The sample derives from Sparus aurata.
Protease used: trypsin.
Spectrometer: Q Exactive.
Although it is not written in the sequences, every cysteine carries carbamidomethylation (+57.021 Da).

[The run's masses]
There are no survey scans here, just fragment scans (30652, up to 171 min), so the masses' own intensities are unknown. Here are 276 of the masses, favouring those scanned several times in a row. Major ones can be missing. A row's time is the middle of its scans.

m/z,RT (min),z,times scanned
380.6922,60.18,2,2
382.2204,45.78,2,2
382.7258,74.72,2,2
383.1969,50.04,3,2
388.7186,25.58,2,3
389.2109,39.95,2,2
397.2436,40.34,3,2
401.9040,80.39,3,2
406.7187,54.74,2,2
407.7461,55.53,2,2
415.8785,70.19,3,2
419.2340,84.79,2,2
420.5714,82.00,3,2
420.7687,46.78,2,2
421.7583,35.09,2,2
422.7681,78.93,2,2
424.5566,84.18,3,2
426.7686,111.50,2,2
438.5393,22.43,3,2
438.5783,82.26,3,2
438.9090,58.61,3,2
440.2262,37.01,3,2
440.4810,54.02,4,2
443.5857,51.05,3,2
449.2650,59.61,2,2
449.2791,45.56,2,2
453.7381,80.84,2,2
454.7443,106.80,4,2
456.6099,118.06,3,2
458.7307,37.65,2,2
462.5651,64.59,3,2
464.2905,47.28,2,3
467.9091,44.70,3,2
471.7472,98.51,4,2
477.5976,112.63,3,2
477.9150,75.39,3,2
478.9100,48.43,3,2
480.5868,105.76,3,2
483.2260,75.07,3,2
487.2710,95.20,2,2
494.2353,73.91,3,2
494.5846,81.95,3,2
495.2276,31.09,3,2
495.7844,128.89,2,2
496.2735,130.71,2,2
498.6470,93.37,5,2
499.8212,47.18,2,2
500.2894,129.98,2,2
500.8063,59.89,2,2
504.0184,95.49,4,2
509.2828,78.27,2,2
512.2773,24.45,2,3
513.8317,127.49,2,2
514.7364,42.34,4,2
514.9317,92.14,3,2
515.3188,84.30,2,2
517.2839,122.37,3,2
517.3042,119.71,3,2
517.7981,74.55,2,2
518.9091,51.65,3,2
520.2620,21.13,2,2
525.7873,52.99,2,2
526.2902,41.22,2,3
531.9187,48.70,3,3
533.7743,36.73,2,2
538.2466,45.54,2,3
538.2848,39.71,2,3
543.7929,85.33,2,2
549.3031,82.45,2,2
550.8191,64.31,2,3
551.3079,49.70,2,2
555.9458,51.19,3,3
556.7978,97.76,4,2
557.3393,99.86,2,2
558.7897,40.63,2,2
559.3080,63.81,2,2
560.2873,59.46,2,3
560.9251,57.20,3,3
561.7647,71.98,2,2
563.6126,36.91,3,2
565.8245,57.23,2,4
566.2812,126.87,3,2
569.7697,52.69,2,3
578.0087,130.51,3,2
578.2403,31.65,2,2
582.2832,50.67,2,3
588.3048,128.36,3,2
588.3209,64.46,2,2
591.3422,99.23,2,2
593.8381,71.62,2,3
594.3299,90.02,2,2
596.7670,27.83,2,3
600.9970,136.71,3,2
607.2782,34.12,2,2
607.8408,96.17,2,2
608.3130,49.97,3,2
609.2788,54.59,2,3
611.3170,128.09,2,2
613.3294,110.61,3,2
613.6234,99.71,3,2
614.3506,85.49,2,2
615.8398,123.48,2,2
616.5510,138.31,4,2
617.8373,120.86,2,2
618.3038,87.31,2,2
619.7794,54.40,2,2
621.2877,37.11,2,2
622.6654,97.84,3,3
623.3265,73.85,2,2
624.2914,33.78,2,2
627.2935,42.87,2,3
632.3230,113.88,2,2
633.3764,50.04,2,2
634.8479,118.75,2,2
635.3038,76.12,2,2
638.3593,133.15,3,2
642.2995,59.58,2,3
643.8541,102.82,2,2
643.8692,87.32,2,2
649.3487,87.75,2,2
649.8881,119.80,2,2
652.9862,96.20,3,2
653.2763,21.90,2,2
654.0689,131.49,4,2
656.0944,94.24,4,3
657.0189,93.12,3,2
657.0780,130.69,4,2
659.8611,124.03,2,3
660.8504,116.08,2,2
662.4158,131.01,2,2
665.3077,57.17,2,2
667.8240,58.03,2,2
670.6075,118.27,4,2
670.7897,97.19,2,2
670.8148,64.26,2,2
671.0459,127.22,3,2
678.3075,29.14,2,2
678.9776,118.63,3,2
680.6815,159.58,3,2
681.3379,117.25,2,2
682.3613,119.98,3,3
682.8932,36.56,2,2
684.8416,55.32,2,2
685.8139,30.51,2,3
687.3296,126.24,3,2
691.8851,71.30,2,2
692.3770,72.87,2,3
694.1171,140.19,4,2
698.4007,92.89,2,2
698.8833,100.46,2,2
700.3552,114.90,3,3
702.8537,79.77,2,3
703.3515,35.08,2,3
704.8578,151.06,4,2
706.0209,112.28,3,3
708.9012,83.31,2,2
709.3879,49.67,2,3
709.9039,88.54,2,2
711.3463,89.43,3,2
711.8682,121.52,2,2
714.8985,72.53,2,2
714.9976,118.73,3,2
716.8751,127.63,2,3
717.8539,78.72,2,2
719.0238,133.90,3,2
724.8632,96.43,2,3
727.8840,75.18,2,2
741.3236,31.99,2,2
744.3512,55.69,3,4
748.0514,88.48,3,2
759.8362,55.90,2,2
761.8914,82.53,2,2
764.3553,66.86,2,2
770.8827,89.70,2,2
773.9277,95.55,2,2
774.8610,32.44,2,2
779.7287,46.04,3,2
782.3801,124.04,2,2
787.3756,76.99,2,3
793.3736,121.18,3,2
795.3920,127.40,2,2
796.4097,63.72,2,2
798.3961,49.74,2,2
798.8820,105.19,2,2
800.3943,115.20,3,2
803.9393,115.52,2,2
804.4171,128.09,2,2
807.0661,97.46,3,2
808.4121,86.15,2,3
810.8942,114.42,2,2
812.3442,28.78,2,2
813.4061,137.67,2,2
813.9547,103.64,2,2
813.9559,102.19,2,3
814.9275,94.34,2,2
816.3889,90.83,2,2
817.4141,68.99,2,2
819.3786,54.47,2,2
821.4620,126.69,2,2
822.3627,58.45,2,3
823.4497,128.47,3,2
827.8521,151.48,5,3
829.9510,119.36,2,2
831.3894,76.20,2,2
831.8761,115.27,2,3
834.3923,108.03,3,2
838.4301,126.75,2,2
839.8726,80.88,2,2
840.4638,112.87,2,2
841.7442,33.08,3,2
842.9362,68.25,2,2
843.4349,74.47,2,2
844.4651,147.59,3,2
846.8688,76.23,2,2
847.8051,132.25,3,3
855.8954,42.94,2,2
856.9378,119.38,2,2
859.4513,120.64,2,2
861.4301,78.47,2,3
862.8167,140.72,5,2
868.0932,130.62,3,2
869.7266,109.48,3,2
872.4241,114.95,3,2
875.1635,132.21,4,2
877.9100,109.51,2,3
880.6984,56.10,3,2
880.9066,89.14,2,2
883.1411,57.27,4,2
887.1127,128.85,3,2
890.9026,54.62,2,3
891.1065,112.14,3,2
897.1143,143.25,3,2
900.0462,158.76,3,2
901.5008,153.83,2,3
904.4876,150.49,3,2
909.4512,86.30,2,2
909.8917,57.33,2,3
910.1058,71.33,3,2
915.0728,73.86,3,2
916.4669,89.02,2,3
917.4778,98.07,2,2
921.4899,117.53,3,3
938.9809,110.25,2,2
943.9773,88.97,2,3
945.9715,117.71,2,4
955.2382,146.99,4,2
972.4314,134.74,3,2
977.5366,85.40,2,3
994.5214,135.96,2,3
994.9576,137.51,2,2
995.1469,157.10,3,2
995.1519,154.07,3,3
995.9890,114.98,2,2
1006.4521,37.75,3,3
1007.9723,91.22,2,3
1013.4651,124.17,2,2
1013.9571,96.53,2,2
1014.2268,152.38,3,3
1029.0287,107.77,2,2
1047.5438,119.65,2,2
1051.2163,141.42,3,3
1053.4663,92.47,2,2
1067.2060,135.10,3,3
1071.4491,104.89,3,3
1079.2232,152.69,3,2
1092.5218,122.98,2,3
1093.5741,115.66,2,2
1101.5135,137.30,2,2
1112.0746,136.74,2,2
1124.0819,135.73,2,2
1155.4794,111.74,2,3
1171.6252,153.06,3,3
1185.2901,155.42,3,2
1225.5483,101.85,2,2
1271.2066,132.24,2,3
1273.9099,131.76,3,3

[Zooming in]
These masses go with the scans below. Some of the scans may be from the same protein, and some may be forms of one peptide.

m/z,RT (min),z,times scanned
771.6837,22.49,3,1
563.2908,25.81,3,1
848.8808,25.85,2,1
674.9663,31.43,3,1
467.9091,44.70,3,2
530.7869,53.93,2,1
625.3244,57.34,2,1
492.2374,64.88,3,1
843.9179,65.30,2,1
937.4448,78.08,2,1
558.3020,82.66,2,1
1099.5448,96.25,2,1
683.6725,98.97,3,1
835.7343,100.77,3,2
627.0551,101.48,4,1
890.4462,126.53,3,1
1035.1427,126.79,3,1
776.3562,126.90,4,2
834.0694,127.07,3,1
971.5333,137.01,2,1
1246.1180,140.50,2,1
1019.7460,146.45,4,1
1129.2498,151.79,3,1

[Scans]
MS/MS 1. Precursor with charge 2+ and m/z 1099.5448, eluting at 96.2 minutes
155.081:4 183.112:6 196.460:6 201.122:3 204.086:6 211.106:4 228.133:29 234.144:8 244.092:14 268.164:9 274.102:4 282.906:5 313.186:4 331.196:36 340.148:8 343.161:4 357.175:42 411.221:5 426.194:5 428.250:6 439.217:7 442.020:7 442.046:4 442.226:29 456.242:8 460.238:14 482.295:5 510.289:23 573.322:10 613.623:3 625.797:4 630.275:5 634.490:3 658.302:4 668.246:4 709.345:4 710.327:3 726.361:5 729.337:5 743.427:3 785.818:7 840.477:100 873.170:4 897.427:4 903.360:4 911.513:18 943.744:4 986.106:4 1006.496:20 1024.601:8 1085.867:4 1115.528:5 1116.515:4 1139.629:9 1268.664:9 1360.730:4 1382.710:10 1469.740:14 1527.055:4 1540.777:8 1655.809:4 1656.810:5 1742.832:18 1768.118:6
Identified fragments:
y2 +SK	234.144
y3 +P	331.196
y4 +E	460.238
y5 +I	573.322
y7 +GL	743.427
y8 +P	840.477
y9 +A	911.513
y10 +L	1024.601
y11 +D	1139.629
y12 +E	1268.664
y13 +N	1382.710
y14 +S	1469.740
y15 +A	1540.777
y16 +D	1655.809
y17 +S	1742.832
b2 +LN	228.133
b3 +E	357.175
b4 +V	456.242
b6 +SD	658.302
b7 +A	729.337
y3-H2O	313.186
y4-H2O	442.226
b2-NH3	211.106
b3-NH3	340.148
b4-NH3	439.217
a4	428.250
int. PG	155.081
int. NE	244.092
int. PGL	268.164
int. SDA	274.102
int. NEV	343.161
int. PGLIE	510.289
y16 iso1	1656.810
Best candidate: LNEVSDASNEDLAPGLIEPSK
Conf.: 99%
Protein: non-specific serine/threonine protein kinase (SLK, A0A671WEK7)

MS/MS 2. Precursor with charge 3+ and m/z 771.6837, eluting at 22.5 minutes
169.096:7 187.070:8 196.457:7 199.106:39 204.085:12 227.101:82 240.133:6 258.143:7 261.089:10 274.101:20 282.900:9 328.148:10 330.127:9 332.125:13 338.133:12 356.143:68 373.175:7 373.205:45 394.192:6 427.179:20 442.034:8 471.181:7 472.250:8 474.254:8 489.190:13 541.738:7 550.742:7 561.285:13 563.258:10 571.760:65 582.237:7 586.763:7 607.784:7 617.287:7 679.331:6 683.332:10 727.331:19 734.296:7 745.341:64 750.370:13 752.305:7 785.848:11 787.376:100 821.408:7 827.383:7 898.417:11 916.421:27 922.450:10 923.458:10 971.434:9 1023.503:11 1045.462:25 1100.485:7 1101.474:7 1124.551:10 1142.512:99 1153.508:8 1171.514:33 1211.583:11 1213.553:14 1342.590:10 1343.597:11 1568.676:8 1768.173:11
Identified fragments:
y3 +PEK	373.205
y4 +T	474.254
y5 +S	561.285
y7 +PE	787.376
y7^2	394.192
y8 +E	916.421
y9 +E	1045.462
y10 +P	1142.512
y10^2	571.760
y11 +A	1213.553
y12 +E	1342.590
y14 +PE	1568.676
b3 +SGE	274.101
b5 +SQ	489.190
b6 +K	617.287
b7 +Q	745.341
b7^2	373.175
b9 +PE	971.434
b10 +E	1100.485
b10^2	550.742
b11 +A	1171.514
y2-H2O	258.143
y8-H2O	898.417
b5-H2O	471.181
b7-H2O	727.331
b10-H2O^2	541.738
b11-H2O	1153.508
int. AP	169.096
int. GE	187.070
int. TP	199.106
int. PE	227.101
int. TPE	328.148
int. EEA	330.127
int. PEE-H2O	338.133
int. PEE	356.143
int. PEEA	427.179
int. SQKQ	472.250
int. PEEPE	582.237
y12 iso1	1343.597
Best candidate: SGESQKQPEEAPEEPESTPEK
Conf.: 99%
Protein: non-specific serine/threonine protein kinase (SLK, A0A671WEK7)

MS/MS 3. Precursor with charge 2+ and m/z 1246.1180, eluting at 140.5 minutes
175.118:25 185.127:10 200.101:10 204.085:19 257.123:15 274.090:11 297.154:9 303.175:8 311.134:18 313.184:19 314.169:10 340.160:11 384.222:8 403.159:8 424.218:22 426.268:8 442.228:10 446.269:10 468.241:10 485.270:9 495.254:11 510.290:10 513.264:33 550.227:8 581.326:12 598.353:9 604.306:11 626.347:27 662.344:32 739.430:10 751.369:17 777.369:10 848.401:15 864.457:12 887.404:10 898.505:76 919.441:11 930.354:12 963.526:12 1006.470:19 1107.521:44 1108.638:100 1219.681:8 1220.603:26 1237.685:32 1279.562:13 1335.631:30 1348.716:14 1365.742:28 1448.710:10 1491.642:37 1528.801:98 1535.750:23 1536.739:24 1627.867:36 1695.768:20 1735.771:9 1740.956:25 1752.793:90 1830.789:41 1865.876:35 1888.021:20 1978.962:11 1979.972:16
Identified fragments:
y1 +R	175.118
y4 +AVT	446.269
y6 +SE	662.344
y7 +D	777.369
y8 +A	848.401
y9 +A	919.441
y10 +S	1006.470
y11 +T	1107.521
y12 +I	1220.603
y13 +D	1335.631
y14 +I	1448.710
y15 +S	1535.750
y16 +C	1695.768
y17 +G	1752.793
y18 +L	1865.876
y19 +L	1978.962
b2 +AL	185.127
b3 +E	314.169
b5 +AG	442.228
b6 +A	513.264
b7 +L	626.347
b8 +L	739.430
y17-NH3	1735.771
b5-H2O	424.218
b6-H2O	495.254
a6	485.270
a7	598.353
int. AGA	200.101
y19 iso1	1979.972
Best candidate: ALEAGALLGCSIDITSAADSEAVTR
Conf.: 99%
Protein: calpain-2 (U5YQL7)
Likely co-fragmented peptide: LAQQYFLVYQEPIPTGQLVQR/2 at m/z 1246.17, with y2 303.175, b3 313.184, b5 604.306, b6 751.369, b7 864.457, y8 898.505, b8 963.526, y10 1108.638, y11 1237.685, y12 1365.742, y13 1528.801, y14 1627.867, y15 1740.956, y16 1888.021

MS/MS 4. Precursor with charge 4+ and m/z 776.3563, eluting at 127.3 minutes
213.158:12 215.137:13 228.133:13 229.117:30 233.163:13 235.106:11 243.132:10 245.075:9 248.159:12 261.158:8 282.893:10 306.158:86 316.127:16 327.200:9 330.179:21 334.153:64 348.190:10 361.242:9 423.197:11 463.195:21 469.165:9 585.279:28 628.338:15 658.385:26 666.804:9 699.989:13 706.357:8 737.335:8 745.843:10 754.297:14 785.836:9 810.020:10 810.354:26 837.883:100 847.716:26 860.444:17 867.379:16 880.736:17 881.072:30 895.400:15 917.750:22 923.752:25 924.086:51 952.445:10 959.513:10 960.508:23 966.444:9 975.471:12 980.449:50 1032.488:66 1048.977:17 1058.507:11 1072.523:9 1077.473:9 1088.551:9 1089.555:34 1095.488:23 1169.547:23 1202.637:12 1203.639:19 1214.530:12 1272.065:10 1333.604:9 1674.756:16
Identified fragments:
y5	658.385
y7 +SD	860.444
y8 +D	975.471
y9 +G	1032.488
y10 +H	1169.547
y10^2	585.279
y11^2 +Y	666.804
y13^2 +GT	745.843
y15 +PS	1674.756
y15^2	837.883
y16^2 +D	895.400
y18^2 +GI	980.449
y19^2 +H	1048.977
y22^2 +SDE	1214.530
y22^3	810.020
y23^3 +I	847.716
y24^3 +V	880.736
y25^3 +E	923.752
b2 +FW	334.153
b3 +E	463.195
y13-NH3^2	737.335
a2	306.158
int. VI	213.158
int. LE-CO	215.137
int. EV	229.117
int. LE	243.132
int. DE	245.075
int. WE	316.127
int. HGID	423.197
int. SDEH	469.165
y22^3 iso1	810.354
y24^3 iso1	881.072
y25^3 iso1	924.086
Best candidate: FWEVISDEHGIDPSGTYHGDSDLQLER
Conf.: 99%
Protein: Tubulin/FtsZ GTPase domain-containing protein (A0A671XM15)
Likely co-fragmented peptide: ISFLENNLEQLTK/2 at m/z 774.92, with y2 248.159, b3 348.190, y3 361.242, y8 959.513, y9 1088.551

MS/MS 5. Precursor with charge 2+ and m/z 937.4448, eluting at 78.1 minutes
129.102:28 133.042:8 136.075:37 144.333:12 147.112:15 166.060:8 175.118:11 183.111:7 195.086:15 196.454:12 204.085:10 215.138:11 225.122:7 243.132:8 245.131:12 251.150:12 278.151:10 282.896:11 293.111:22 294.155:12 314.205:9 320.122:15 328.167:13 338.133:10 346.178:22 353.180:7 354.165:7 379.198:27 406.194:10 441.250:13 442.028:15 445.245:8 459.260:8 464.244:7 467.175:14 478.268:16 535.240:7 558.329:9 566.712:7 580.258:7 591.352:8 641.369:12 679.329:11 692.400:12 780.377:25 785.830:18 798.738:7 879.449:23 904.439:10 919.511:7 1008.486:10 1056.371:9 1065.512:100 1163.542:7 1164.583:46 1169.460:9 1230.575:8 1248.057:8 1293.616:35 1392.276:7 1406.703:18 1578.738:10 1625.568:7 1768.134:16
Identified fragments:
y1 +R	175.118
y4 +TST	464.244
y6 +SQ	679.329
y7 +T	780.377
y8 +V	879.449
y9 +E	1008.486
y10 +G	1065.512
y11 +V	1164.583
y12 +E	1293.616
y13 +L	1406.703
b3 +SSY	338.133
b4 +E	467.175
b5 +L	580.258
b3-H2O	320.122
int. EL-CO	215.138
int. EL-H2O	225.122
int. EL	243.132
int. YE	293.111
int. YEL	406.194
int. YELE	535.240
imm. Y	136.075
Best candidate: SSYELEVGEVTSQTSTR selected as M+1
Conf.: 99%
Protein: Vacuolar protein sorting 13 homolog C (VPS13C, A0A671VVB0)

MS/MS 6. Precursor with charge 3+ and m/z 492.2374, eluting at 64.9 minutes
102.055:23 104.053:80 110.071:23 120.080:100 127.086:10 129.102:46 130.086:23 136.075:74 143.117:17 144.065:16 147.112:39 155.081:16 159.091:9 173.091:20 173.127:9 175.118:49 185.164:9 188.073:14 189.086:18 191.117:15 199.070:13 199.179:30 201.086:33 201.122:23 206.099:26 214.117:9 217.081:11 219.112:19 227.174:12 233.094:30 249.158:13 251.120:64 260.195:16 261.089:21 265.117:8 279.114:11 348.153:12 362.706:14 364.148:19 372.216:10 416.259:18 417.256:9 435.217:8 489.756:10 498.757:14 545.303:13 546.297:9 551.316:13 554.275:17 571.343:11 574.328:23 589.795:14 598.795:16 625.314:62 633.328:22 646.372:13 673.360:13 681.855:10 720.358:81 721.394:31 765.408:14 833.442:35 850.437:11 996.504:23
Identified fragments:
y1 +R	175.118
y3 +NK	417.256
y4 +E	546.297
y5 +S	633.328
y6 +S	720.358
y7 +L	833.442
y8 +Y	996.504
y8^2	498.757
y10^2 +AE	598.795
b2 +MF	279.114
y8-H2O^2	489.756
y9-H2O^2	554.275
y10-H2O^2	589.795
a2	251.120
int. AE-CO	173.091
int. LS-CO	173.127
int. SE-CO	189.086
int. FA-CO	191.117
int. SE-H2O	199.070
int. AE	201.086
int. LS	201.122
int. SE	217.081
int. FA	219.112
int. FAE	348.153
int. AEY	364.148
imm. E	102.055
imm. M	104.053
imm. F	120.080
imm. Y	136.075
Best candidate: MFAEYLSSENKR
Conf.: 99%
Protein: Coatomer subunit epsilon (COPE, A0A671YRG1)

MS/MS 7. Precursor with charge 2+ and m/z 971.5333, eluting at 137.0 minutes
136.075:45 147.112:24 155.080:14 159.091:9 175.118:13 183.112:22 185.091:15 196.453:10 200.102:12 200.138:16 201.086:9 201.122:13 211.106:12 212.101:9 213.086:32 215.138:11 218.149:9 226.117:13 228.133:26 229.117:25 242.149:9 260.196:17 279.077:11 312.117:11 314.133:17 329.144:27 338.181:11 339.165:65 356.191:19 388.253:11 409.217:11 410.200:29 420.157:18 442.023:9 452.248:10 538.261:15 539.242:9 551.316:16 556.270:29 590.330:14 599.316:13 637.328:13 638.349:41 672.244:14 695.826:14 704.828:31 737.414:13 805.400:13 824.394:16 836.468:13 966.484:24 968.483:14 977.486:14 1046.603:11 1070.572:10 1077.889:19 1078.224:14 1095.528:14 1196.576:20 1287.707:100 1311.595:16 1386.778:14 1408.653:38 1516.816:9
Identified fragments:
y1 +K	147.112
y2 +A	218.149
y5 +MQL	590.330
y7 +FV	836.468
y9 +PI	1046.603
y12 +PGS	1287.707
y13 +V	1386.778
b2 +QV	228.133
b3 +Q	356.191
b5 +AE	556.270
y2-NH3	201.122
b2-NH3	211.106
b3-H2O	338.181
b3-NH3	339.165
b4-H2O	409.217
b4-NH3	410.200
b5-H2O	538.261
b5-NH3	539.242
b6-H2O	637.328
a2	200.138
int. QAE	329.144
int. PGSPI	452.248
int. PGSPIF	599.316
Best candidate: QVQAEVPGSPIFVMQLAK
Conf.: 90%
Protein: acetyl-CoA carboxylase (ACACA, A0A671UZ66)

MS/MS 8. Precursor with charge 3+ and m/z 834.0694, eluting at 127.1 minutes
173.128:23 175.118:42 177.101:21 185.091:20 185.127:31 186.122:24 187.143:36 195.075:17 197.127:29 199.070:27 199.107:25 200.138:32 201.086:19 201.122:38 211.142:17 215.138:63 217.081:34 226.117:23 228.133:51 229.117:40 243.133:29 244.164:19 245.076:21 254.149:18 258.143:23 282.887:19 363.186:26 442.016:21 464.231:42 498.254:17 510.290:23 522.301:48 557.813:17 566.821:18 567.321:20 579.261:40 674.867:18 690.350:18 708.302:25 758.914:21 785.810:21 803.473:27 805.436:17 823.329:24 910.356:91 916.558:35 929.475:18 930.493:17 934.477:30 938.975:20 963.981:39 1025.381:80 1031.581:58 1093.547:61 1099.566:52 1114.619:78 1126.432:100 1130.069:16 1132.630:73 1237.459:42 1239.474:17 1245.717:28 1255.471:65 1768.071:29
Identified fragments:
y3 +SEK	363.186
y4 +T	464.231
y5 +D	579.261
y6 +E	708.302
y7 +D	823.329
y8 +S	910.356
y9 +D	1025.381
y10 +T	1126.432
y11 +E	1255.471
b2 +AL	185.127
b5 +SLH	522.301
b8 +PAL	803.473
b9 +L	916.558
b10 +D	1031.581
b11 +T	1132.630
b11^2	566.821
b12 +L	1245.717
y2-H2O	258.143
y11-H2O	1237.459
b3-H2O	254.149
b11-H2O	1114.619
b11-H2O^2	557.813
a3	244.164
int. LS-CO	173.128
int. TL-CO	187.143
int. TL-H2O	197.127
int. DT-H2O	199.070
int. LS	201.122
int. TL	215.138
int. DT	217.081
int. LD	229.117
int. LE	243.133
int. DE	245.076
int. PALLD	510.290
b11^2 iso1	567.321
Best candidate: ALSLHPALLDTLETDSDEDTSEK
Conf.: 99%
Protein: Vacuolar protein sorting 13 homolog C (VPS13C, A0A671VVB0)

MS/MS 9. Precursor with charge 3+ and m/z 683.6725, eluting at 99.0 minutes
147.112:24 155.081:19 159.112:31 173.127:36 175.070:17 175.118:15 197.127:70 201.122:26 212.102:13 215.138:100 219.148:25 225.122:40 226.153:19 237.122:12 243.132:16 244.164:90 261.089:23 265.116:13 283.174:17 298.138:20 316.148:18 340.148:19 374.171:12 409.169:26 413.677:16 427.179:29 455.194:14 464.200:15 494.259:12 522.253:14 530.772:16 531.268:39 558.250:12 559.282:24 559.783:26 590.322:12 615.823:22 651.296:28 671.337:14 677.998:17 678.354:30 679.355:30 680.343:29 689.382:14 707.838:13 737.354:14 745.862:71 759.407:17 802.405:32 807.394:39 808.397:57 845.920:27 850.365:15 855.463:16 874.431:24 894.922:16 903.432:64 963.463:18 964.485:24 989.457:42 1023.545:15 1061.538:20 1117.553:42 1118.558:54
Identified fragments:
y1 +K	147.112
y6	759.407
y7 +D	874.431
y8 +D	989.457
y9 +K	1117.553
y9^2	559.282
y10^2 +I	615.823
y11^2 +E	680.343
y12^2 +M	745.862
y13^2 +L	802.405
y14^2 +S	845.920
y15^2 +D	903.432
b2 +EL	243.132
y11-H2O^2	671.337
y12-NH3^2	737.354
y15-NH3^2	894.922
b2-H2O	225.122
b3-H2O	340.148
b4-H2O	427.179
a2	215.138
int. LDS-H2O	298.138
int. LDS	316.148
int. LME	374.171
y9^2 iso1	559.783
y9 iso1	1118.558
Best candidate: ELDSLMEIKDDLDRNNK selected as M+1
Conf.: 90%
Protein: Myosin-9 (MYH9, A0A671YF98)

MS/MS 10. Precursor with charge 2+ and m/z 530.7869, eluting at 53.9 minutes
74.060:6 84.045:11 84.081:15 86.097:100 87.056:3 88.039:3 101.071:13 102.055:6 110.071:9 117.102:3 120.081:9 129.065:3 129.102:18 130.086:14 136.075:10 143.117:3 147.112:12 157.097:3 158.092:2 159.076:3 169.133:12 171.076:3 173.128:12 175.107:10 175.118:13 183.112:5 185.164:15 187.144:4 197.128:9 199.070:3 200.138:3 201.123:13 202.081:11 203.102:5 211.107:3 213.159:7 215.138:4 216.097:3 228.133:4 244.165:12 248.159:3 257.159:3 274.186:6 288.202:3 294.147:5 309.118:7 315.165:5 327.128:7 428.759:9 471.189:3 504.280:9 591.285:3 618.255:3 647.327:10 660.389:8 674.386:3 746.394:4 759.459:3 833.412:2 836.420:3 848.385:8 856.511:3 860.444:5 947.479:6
Identified fragments:
y1 +K	147.112
y2 +P	244.165
y4 +PY	504.280
y6 +GL	674.386
y8 +GE	860.444
y9 +S	947.479
b2 +IS	201.123
y1-H2O	129.102
y1-NH3	130.086
b2-H2O	183.112
a2	173.128
imm. E-H2O	84.045
imm. K-NH3	84.081
imm. L/I	86.097
imm. E	102.055
imm. Y	136.075
Best candidate: ISGEGLPYPK
Conf.: 99%
Protein: DnaJ heat shock protein family (Hsp40) member B1b (dnajb1b, A0A671WZC5)

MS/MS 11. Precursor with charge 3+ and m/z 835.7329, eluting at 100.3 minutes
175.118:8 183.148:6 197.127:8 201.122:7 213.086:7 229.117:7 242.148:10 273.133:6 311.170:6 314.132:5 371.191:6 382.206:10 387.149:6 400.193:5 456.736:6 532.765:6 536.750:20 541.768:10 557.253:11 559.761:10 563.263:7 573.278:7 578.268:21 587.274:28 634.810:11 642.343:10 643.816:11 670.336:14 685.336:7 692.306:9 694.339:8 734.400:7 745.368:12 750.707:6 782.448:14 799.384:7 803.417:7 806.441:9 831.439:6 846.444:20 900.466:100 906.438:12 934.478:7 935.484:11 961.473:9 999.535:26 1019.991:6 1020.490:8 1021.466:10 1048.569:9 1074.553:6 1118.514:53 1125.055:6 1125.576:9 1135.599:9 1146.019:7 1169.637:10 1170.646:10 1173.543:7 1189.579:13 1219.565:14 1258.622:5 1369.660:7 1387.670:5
Identified fragments:
y5	563.263
y6 +E	692.306
y8 +TI	906.438
y9 +D	1021.466
y10 +P	1118.514
y10^2	559.761
y11 +T	1219.565
b5	670.336
b6 +E	799.384
b6^2	400.193
b7^2 +L	456.736
b8^2 +C	536.750
b9 +T	1173.543
b9^2	587.274
b10^2 +L	643.816
b11 +T	1387.670
b11^2	694.339
b9-H2O^2	578.268
b10-H2O^2	634.810
b11-H2O	1369.660
b11-H2O^2	685.336
a2	273.133
a5	642.343
int. TPD	314.132
Best candidate: HYNRVELCTLTPDTIEDDSVK
Conf.: 99%
Protein: calpain-2 (U5YQL7)

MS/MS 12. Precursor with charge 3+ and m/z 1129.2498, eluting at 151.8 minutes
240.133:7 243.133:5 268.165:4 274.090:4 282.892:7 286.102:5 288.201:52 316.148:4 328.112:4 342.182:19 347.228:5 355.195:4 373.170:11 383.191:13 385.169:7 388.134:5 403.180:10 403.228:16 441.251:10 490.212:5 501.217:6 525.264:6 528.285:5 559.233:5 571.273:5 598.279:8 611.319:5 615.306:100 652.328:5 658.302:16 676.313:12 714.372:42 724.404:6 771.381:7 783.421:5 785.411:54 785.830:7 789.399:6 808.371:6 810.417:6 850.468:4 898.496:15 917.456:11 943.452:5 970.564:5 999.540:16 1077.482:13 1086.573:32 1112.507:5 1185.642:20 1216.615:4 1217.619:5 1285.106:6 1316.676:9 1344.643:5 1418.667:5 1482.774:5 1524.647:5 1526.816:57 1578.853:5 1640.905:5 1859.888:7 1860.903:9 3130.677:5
Identified fragments:
y2 +LR	288.201
y3 +D	403.228
y5 +PD	615.306
y6 +V	714.372
y7 +A	785.411
y8 +L	898.496
y9 +T	999.540
y10 +S	1086.573
y11 +V	1185.642
y12 +M	1316.676
y14 +PL	1526.816
b4	403.180
b5 +S	490.212
b7 +SV	676.313
b8 +L	789.399
b9 +Q	917.456
b10 +C	1077.482
b13 +PAV	1344.643
b18	1859.888
y5-NH3	598.279
b3-H2O	286.102
b4-H2O	385.169
b6-H2O	559.233
b7-H2O	658.302
b8-H2O	771.381
int. PAV	268.165
int. SEV	316.148
int. PDD	328.112
int. PLM	342.182
int. AVDS	373.170
int. PAVD	383.191
int. PLMV	441.251
int. PLMVS	528.285
b18 iso1	1860.903
Best candidate: SSEVSSVLQCPAVDSSLLPLMVSTLAVPDDLR
Conf.: 99%
Protein: Vacuolar protein sorting 13 homolog C (VPS13C, A0A671VVB0)

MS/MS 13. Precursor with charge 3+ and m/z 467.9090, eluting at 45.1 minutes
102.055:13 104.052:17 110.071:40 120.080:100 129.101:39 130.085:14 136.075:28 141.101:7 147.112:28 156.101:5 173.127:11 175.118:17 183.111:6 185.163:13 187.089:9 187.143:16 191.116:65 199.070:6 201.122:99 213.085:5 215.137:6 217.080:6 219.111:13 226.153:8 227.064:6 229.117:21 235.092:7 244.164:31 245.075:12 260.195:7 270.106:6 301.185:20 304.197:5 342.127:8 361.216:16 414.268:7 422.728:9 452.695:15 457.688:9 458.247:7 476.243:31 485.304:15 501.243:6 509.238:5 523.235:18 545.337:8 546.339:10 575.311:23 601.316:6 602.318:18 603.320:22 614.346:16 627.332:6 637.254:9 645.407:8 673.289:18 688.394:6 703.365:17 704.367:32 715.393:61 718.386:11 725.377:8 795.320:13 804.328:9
Identified fragments: -
Best candidate: no confident match

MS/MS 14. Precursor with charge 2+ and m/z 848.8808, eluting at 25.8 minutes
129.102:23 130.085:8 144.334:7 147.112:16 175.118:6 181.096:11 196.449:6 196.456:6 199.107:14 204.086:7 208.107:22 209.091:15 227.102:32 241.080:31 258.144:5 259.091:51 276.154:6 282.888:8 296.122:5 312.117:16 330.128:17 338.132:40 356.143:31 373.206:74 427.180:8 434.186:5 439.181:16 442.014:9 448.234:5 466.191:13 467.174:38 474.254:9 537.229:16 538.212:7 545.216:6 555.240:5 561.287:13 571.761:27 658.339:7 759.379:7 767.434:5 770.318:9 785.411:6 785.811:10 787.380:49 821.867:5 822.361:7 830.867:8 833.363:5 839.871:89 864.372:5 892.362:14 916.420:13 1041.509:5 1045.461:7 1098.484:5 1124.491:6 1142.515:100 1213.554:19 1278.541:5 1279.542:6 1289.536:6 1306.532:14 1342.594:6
Against scan 2, the neutral mass is about 616.28 Da lighter. Shared peaks include scan 2's y5, y7, y8, y9, y10, y10^2, y11 and y12. Shifted by that mass: that scan's b11 to 555.240 (b5 here).
Identified fragments:
y1 +K	147.112
y2 +E	276.154
y3 +P	373.206
y4 +T	474.254
y5 +S	561.287
y7 +PE	787.380
y8 +E	916.420
y9 +E	1045.461
y10 +P	1142.515
y10^2	571.761
y11 +A	1213.554
y12 +E	1342.594
b5	555.240
y1-H2O	129.102
y1-NH3	130.085
y2-H2O	258.144
b2-H2O	208.107
b2-NH3	209.091
b3-NH3	338.132
b4-H2O	466.191
b4-NH3	467.174
b5-H2O	537.229
b5-NH3	538.212
b8-H2O	892.362
b12-H2O	1306.532
precursor-H2O^2	839.871
int. TP-H2O	181.096
int. TP	199.107
int. PE	227.102
int. EE-H2O	241.080
int. EE	259.091
int. EEA-H2O	312.117
int. EEA	330.128
int. PEE	356.143
int. PEEA	427.180
Best candidate: QPEEAPEEPESTPEK
Conf.: 99%
Protein: non-specific serine/threonine protein kinase (SLK, A0A671WEK7)

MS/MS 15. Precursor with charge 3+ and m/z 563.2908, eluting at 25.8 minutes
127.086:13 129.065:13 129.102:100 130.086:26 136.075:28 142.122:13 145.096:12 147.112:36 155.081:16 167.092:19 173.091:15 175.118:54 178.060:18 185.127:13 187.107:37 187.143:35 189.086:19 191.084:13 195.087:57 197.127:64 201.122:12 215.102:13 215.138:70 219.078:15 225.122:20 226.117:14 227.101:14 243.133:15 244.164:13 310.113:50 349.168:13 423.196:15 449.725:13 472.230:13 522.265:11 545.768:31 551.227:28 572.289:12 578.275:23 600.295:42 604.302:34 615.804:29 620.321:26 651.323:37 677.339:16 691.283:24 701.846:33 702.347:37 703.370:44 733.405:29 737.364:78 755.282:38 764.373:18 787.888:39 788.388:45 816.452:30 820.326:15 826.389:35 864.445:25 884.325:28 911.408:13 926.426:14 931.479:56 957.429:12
Identified fragments:
y1 +R	175.118
y7^2	472.230
y9^2 +VT	572.289
y10^2 +S	615.804
y11^2 +A	651.323
y12^2 +T	701.846
y13^2 +A	737.364
y14^2 +T	787.888
b2 +IT	215.138
y7-NH3	926.426
b2-H2O	197.127
a2	187.143
y12^2 iso1	702.347
y14^2 iso1	788.388
Best candidate: ITATASVTPEQERER
Conf.: 99%
Protein: non-specific serine/threonine protein kinase (SLK, A0A671WEK7)

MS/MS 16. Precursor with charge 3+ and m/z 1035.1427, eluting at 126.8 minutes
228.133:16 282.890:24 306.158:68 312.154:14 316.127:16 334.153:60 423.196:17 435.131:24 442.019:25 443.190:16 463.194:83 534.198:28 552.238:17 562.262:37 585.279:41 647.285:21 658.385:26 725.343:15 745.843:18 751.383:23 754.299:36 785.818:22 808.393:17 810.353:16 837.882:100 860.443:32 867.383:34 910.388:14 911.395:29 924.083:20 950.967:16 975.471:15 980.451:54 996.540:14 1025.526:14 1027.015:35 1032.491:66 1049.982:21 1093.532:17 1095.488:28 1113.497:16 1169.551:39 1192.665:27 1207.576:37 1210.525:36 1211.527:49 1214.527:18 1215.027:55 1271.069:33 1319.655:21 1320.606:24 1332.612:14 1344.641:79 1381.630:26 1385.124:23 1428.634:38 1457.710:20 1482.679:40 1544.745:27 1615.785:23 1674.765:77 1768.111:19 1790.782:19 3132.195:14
Identified fragments: -
Best candidate: unknown

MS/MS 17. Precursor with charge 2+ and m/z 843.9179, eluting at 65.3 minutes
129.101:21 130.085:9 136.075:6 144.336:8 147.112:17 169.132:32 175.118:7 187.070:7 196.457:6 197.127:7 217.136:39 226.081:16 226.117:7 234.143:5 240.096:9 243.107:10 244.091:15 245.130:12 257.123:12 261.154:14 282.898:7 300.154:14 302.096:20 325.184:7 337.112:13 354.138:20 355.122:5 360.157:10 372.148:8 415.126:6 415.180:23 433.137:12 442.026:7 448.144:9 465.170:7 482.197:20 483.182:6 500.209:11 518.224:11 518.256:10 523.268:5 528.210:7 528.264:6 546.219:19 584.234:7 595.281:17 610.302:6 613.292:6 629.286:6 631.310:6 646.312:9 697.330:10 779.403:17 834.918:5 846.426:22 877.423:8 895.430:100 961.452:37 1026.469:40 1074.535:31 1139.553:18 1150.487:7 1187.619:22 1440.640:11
Identified fragments:
y1 +K	147.112
y2 +N	261.154
y4 +QE	518.256
y5 +Q	646.312
y7 +SL	846.426
y8 +D	961.452
y9 +I	1074.535
y10 +L	1187.619
b2 +EN	244.091
b3 +Q	372.148
b4 +Q	500.209
b5 +L	613.292
y1-H2O	129.101
y1-NH3	130.085
y5-NH3	629.286
b2-H2O	226.081
b3-H2O	354.138
b3-NH3	355.122
b4-H2O	482.197
b4-NH3	483.182
b5-H2O	595.281
Best candidate: ENQQLIDSLQQENK
Conf.: 99%
Protein: Rho GTPase activating protein 25 (arhgap25, A0A671XSM3)

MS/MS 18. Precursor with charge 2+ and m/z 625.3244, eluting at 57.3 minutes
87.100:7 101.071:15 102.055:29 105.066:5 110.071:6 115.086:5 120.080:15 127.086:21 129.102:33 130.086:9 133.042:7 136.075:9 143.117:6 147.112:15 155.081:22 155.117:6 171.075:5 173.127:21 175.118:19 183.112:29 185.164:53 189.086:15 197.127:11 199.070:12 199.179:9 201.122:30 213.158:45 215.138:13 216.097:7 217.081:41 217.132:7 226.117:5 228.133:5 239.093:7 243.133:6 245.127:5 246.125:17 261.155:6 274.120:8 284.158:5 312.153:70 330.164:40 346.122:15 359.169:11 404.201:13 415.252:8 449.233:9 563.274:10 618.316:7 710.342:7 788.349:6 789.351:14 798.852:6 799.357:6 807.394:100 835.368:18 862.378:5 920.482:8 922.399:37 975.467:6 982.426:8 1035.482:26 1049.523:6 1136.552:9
Identified fragments:
y1 +K	147.112
y2 +N	261.155
y4 +ST	449.233
y5 +N	563.274
y6 +F	710.342
y7 +P	807.394
y7^2	404.201
y8 +I	920.482
y9 +E	1049.523
y10 +S	1136.552
b2 +IS	201.122
b3 +E	330.164
y1-H2O	129.102
y1-NH3	130.086
b2-H2O	183.112
b3-H2O	312.153
a2	173.127
int. PFN	359.169
imm. E	102.055
imm. F	120.080
Best candidate: ISEIPFNSTNK
Conf.: 99%
Protein: Sodium/potassium-transporting ATPase subunit alpha (ATP1A1, A0A671YXF5)

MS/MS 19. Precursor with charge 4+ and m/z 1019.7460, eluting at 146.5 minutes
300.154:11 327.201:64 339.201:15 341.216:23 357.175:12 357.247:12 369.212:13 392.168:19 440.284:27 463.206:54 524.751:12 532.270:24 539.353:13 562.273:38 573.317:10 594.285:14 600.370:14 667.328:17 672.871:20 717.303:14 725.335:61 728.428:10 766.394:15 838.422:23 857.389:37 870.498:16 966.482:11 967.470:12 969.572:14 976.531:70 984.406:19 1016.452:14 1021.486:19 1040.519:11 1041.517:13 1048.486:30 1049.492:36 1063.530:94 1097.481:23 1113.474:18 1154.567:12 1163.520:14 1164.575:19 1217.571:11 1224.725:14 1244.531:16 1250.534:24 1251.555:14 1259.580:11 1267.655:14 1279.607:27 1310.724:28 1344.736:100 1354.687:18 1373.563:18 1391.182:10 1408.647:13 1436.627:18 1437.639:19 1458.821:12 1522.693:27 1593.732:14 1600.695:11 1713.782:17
Identified fragments:
y3 +CGR	392.168
y4 +A	463.206
y5 +V	562.273
y6 +Y	725.335
y7 +L	838.422
y8 +Q	966.482
y9 +P	1063.530
y9^2	532.270
y10 +T	1164.575
y11 +D	1279.607
y12 +E	1408.647
y13 +N	1522.693
y14 +A	1593.732
b3 +NLV	327.201
b4 +L	440.284
b5 +V	539.353
b9	1040.519
b10 +N	1154.567
b11 +L	1267.655
b12 +S	1354.687
b7-NH3	766.394
int. IAD	300.154
int. PQL	339.201
int. ENL	357.175
int. PIMSCQ	717.303
b9 iso1	1041.517
Best candidate: NLVLVDEQENLSPIMSCQIADLANEDTPQLYVACGR
Conf.: 90%
Protein: Splicing factor 3B subunit 3 (SF3B3, A0A671VBP0)

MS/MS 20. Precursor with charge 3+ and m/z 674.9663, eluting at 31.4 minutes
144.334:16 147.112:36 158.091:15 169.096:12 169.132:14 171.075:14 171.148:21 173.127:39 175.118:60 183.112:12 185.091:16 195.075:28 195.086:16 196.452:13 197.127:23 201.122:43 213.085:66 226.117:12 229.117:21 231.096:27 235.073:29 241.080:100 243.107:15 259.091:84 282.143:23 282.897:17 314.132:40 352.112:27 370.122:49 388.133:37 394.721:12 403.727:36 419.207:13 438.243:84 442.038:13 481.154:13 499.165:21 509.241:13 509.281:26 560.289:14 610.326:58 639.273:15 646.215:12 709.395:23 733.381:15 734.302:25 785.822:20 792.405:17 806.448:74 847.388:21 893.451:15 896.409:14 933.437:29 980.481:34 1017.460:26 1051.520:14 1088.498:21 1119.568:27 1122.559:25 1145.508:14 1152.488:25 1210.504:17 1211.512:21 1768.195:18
Identified fragments:
y1 +K	147.112
y4 +PGH	438.243
y5 +A	509.281
y6 +T	610.326
y7 +V	709.395
y8 +P	806.448
y8^2	403.727
y11 +PDT	1119.568
y11^2	560.289
b2 +EE	259.091
b3 +E	388.133
b5 +EE	646.215
y8-H2O^2	394.721
b2-H2O	241.080
b3-H2O	370.122
b4-H2O	499.165
a2	231.096
int. AP	169.096
int. PV-CO	169.132
int. VT-CO	173.127
int. VT-H2O	183.112
int. PD-CO	185.091
int. GH	195.086
int. PV	197.127
int. VT	201.122
int. PD	213.085
int. APG	226.117
int. PDT	314.132
Best candidate: EEEEEEEPDTPVTAPGHK
Conf.: 99%
Protein: non-specific serine/threonine protein kinase (SLK, A0A671WEK7)

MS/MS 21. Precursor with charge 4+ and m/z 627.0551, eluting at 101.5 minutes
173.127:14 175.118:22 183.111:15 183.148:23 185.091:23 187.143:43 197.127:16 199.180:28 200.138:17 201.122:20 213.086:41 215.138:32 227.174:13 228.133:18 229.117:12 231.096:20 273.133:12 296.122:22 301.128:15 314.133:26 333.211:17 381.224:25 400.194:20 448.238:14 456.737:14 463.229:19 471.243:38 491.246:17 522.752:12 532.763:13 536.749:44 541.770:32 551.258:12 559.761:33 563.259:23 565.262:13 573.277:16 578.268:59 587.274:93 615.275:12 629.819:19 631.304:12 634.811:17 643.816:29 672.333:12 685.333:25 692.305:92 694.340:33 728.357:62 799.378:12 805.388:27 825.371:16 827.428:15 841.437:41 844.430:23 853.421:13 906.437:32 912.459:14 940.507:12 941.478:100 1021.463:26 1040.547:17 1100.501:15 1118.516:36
The same neutral mass as scan 11, in a different charge state. Shared peaks include scan 11's b10^2, b11^2, y5, y6, y8, y9, y10 and y10^2.
Identified fragments:
y3 +SVK	333.211
y4 +D	448.238
y5 +D	563.259
y6 +E	692.305
y7 +I	805.388
y8 +T	906.437
y9 +D	1021.463
y10 +P	1118.516
y10^2	559.761
b2 +HY	301.128
b6	799.378
b6^2	400.194
b7 +L	912.459
b7^2	456.737
b8^2 +C	536.749
b9^2 +T	587.274
b10^2 +L	643.816
b11^2 +T	694.340
b11^3	463.229
y10-H2O	1100.501
b9-H2O^2	578.268
b10-H2O^2	634.811
b11-H2O^2	685.333
a2	273.133
int. PD-CO	185.091
int. TL-CO	187.143
int. TL-H2O	197.127
int. VE-CO	201.122
int. PD	213.086
int. TL	215.138
int. VE	229.117
int. TPD-H2O	296.122
int. TPD	314.133
Best candidate: HYNRVELCTLTPDTIEDDSVK
Conf.: 99%
Protein: calpain-2 (U5YQL7)
Likely co-fragmented peptide: LPPGEYAIVPSTFQPHK/3 at m/z 627.67, with y3 381.224, b7 728.357, b8 841.437, y7 844.430, b9 940.507, y8 941.478, y9 1040.547

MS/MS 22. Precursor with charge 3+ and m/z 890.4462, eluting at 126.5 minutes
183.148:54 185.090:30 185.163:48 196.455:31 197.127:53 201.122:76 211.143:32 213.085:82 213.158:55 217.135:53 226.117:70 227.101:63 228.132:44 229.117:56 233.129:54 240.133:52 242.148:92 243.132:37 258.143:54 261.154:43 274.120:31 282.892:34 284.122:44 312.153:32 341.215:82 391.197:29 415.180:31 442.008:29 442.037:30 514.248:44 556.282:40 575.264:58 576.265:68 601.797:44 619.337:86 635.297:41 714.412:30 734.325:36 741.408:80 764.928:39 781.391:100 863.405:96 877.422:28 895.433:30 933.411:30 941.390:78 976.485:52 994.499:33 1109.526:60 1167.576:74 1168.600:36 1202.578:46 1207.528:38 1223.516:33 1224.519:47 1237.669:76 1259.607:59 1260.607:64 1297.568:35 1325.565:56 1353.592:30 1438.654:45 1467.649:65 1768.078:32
Identified fragments: -
Best candidate: unidentified

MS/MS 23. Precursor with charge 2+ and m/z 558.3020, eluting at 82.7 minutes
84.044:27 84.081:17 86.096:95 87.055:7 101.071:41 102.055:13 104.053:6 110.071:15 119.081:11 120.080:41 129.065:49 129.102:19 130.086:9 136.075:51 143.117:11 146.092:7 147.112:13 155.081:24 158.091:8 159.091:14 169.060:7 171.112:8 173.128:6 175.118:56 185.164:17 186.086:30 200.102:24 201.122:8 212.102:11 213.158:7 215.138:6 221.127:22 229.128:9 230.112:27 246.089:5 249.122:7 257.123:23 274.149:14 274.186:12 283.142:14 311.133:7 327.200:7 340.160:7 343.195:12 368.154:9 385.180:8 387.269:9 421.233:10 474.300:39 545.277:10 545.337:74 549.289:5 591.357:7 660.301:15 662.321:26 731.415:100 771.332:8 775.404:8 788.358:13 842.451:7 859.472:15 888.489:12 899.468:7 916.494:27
Identified fragments:
y1 +R	175.118
y2 +V	274.186
y3 +L	387.269
y4 +S	474.300
y5 +A	545.337
y6 +W	731.415
y7 +Q	859.472
y8 +G	916.494
b2 +AG	129.065
b3 +A	200.102
b4 +G	257.123
b5 +Q	385.180
y1-NH3	158.091
y7-NH3	842.451
y7-H2O^2	421.233
y8-NH3	899.468
b5-NH3	368.154
a2	101.071
a4	229.128
precursor-H2O^2	549.289
int. SL-CO	173.128
int. LV-CO	185.164
int. GQ	186.086
int. SL	201.122
int. LV	213.158
imm. Q-NH3	84.044
imm. L/I	86.096
imm. W	159.091
Best candidate: AGAGQWASLVR
Conf.: 99%
Protein: Splicing factor 3B subunit 3 (SF3B3, A0A671VBP0)

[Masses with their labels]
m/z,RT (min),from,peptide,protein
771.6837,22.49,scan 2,SGESQKQPEEAPEEPESTPEK,SLK
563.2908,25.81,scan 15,ITATASVTPEQERER,SLK
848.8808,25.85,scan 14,QPEEAPEEPESTPEK,SLK
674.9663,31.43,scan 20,EEEEEEEPDTPVTAPGHK,SLK
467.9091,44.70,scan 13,unknown,-
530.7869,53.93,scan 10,ISGEGLPYPK,dnajb1b
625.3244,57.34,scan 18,ISEIPFNSTNK,ATP1A1
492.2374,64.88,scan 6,MFAEYLSSENKR,COPE
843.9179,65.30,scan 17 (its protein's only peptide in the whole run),ENQQLIDSLQQENK,arhgap25 (rests on one peptide)
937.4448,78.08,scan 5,SSYELEVGEVTSQTSTR selected as M+1,VPS13C
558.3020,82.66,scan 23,AGAGQWASLVR,SF3B3
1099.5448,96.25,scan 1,LNEVSDASNEDLAPGLIEPSK,SLK
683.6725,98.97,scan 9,ELDSLMEIKDDLDRNNK selected as M+1,MYH9
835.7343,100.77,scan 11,HYNRVELCTLTPDTIEDDSVK,calpain-2 (U5YQL7)
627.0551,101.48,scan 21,HYNRVELCTLTPDTIEDDSVK,calpain-2 (U5YQL7)
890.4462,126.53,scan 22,unknown,-
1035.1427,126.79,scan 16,unknown,-
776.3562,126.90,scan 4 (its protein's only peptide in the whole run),FWEVISDEHGIDPSGTYHGDSDLQLER,Tubulin/FtsZ GTPase domain-containing protein (A0A671XM15) (rests on one peptide)
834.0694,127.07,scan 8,ALSLHPALLDTLETDSDEDTSEK,VPS13C
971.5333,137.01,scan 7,QVQAEVPGSPIFVMQLAK,ACACA
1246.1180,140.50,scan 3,ALEAGALLGCSIDITSAADSEAVTR,calpain-2 (U5YQL7)
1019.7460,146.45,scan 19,NLVLVDEQENLSPIMSCQIADLANEDTPQLYVACGR,SF3B3
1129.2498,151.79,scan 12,SSEVSSVLQCPAVDSSLLPLMVSTLAVPDDLR,VPS13C

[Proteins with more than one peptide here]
- Scans 1, 2, 14, 15 and 20: 5 peptides of non-specific serine/threonine protein kinase (SLK, A0A671WEK7). These scans cover residues 321-338, 399-419, 507-527 and 1059-1073 of its 1204 residues.
- Scans 3, 11 and 21: 2 peptides of calpain-2 (U5YQL7). These scans cover residues 231-255 and 331-351 of its 697 residues.
- Scans 5, 8 and 12: 3 peptides of Vacuolar protein sorting 13 homolog C (VPS13C, A0A671VVB0). These scans cover residues 812-834, 2353-2384 and 2614-2630 of its 3432 residues.
- Scans 19 and 23: 2 peptides of Splicing factor 3B subunit 3 (SF3B3, A0A671VBP0). These scans cover residues 394-429 and 857-867 of its 1217 residues.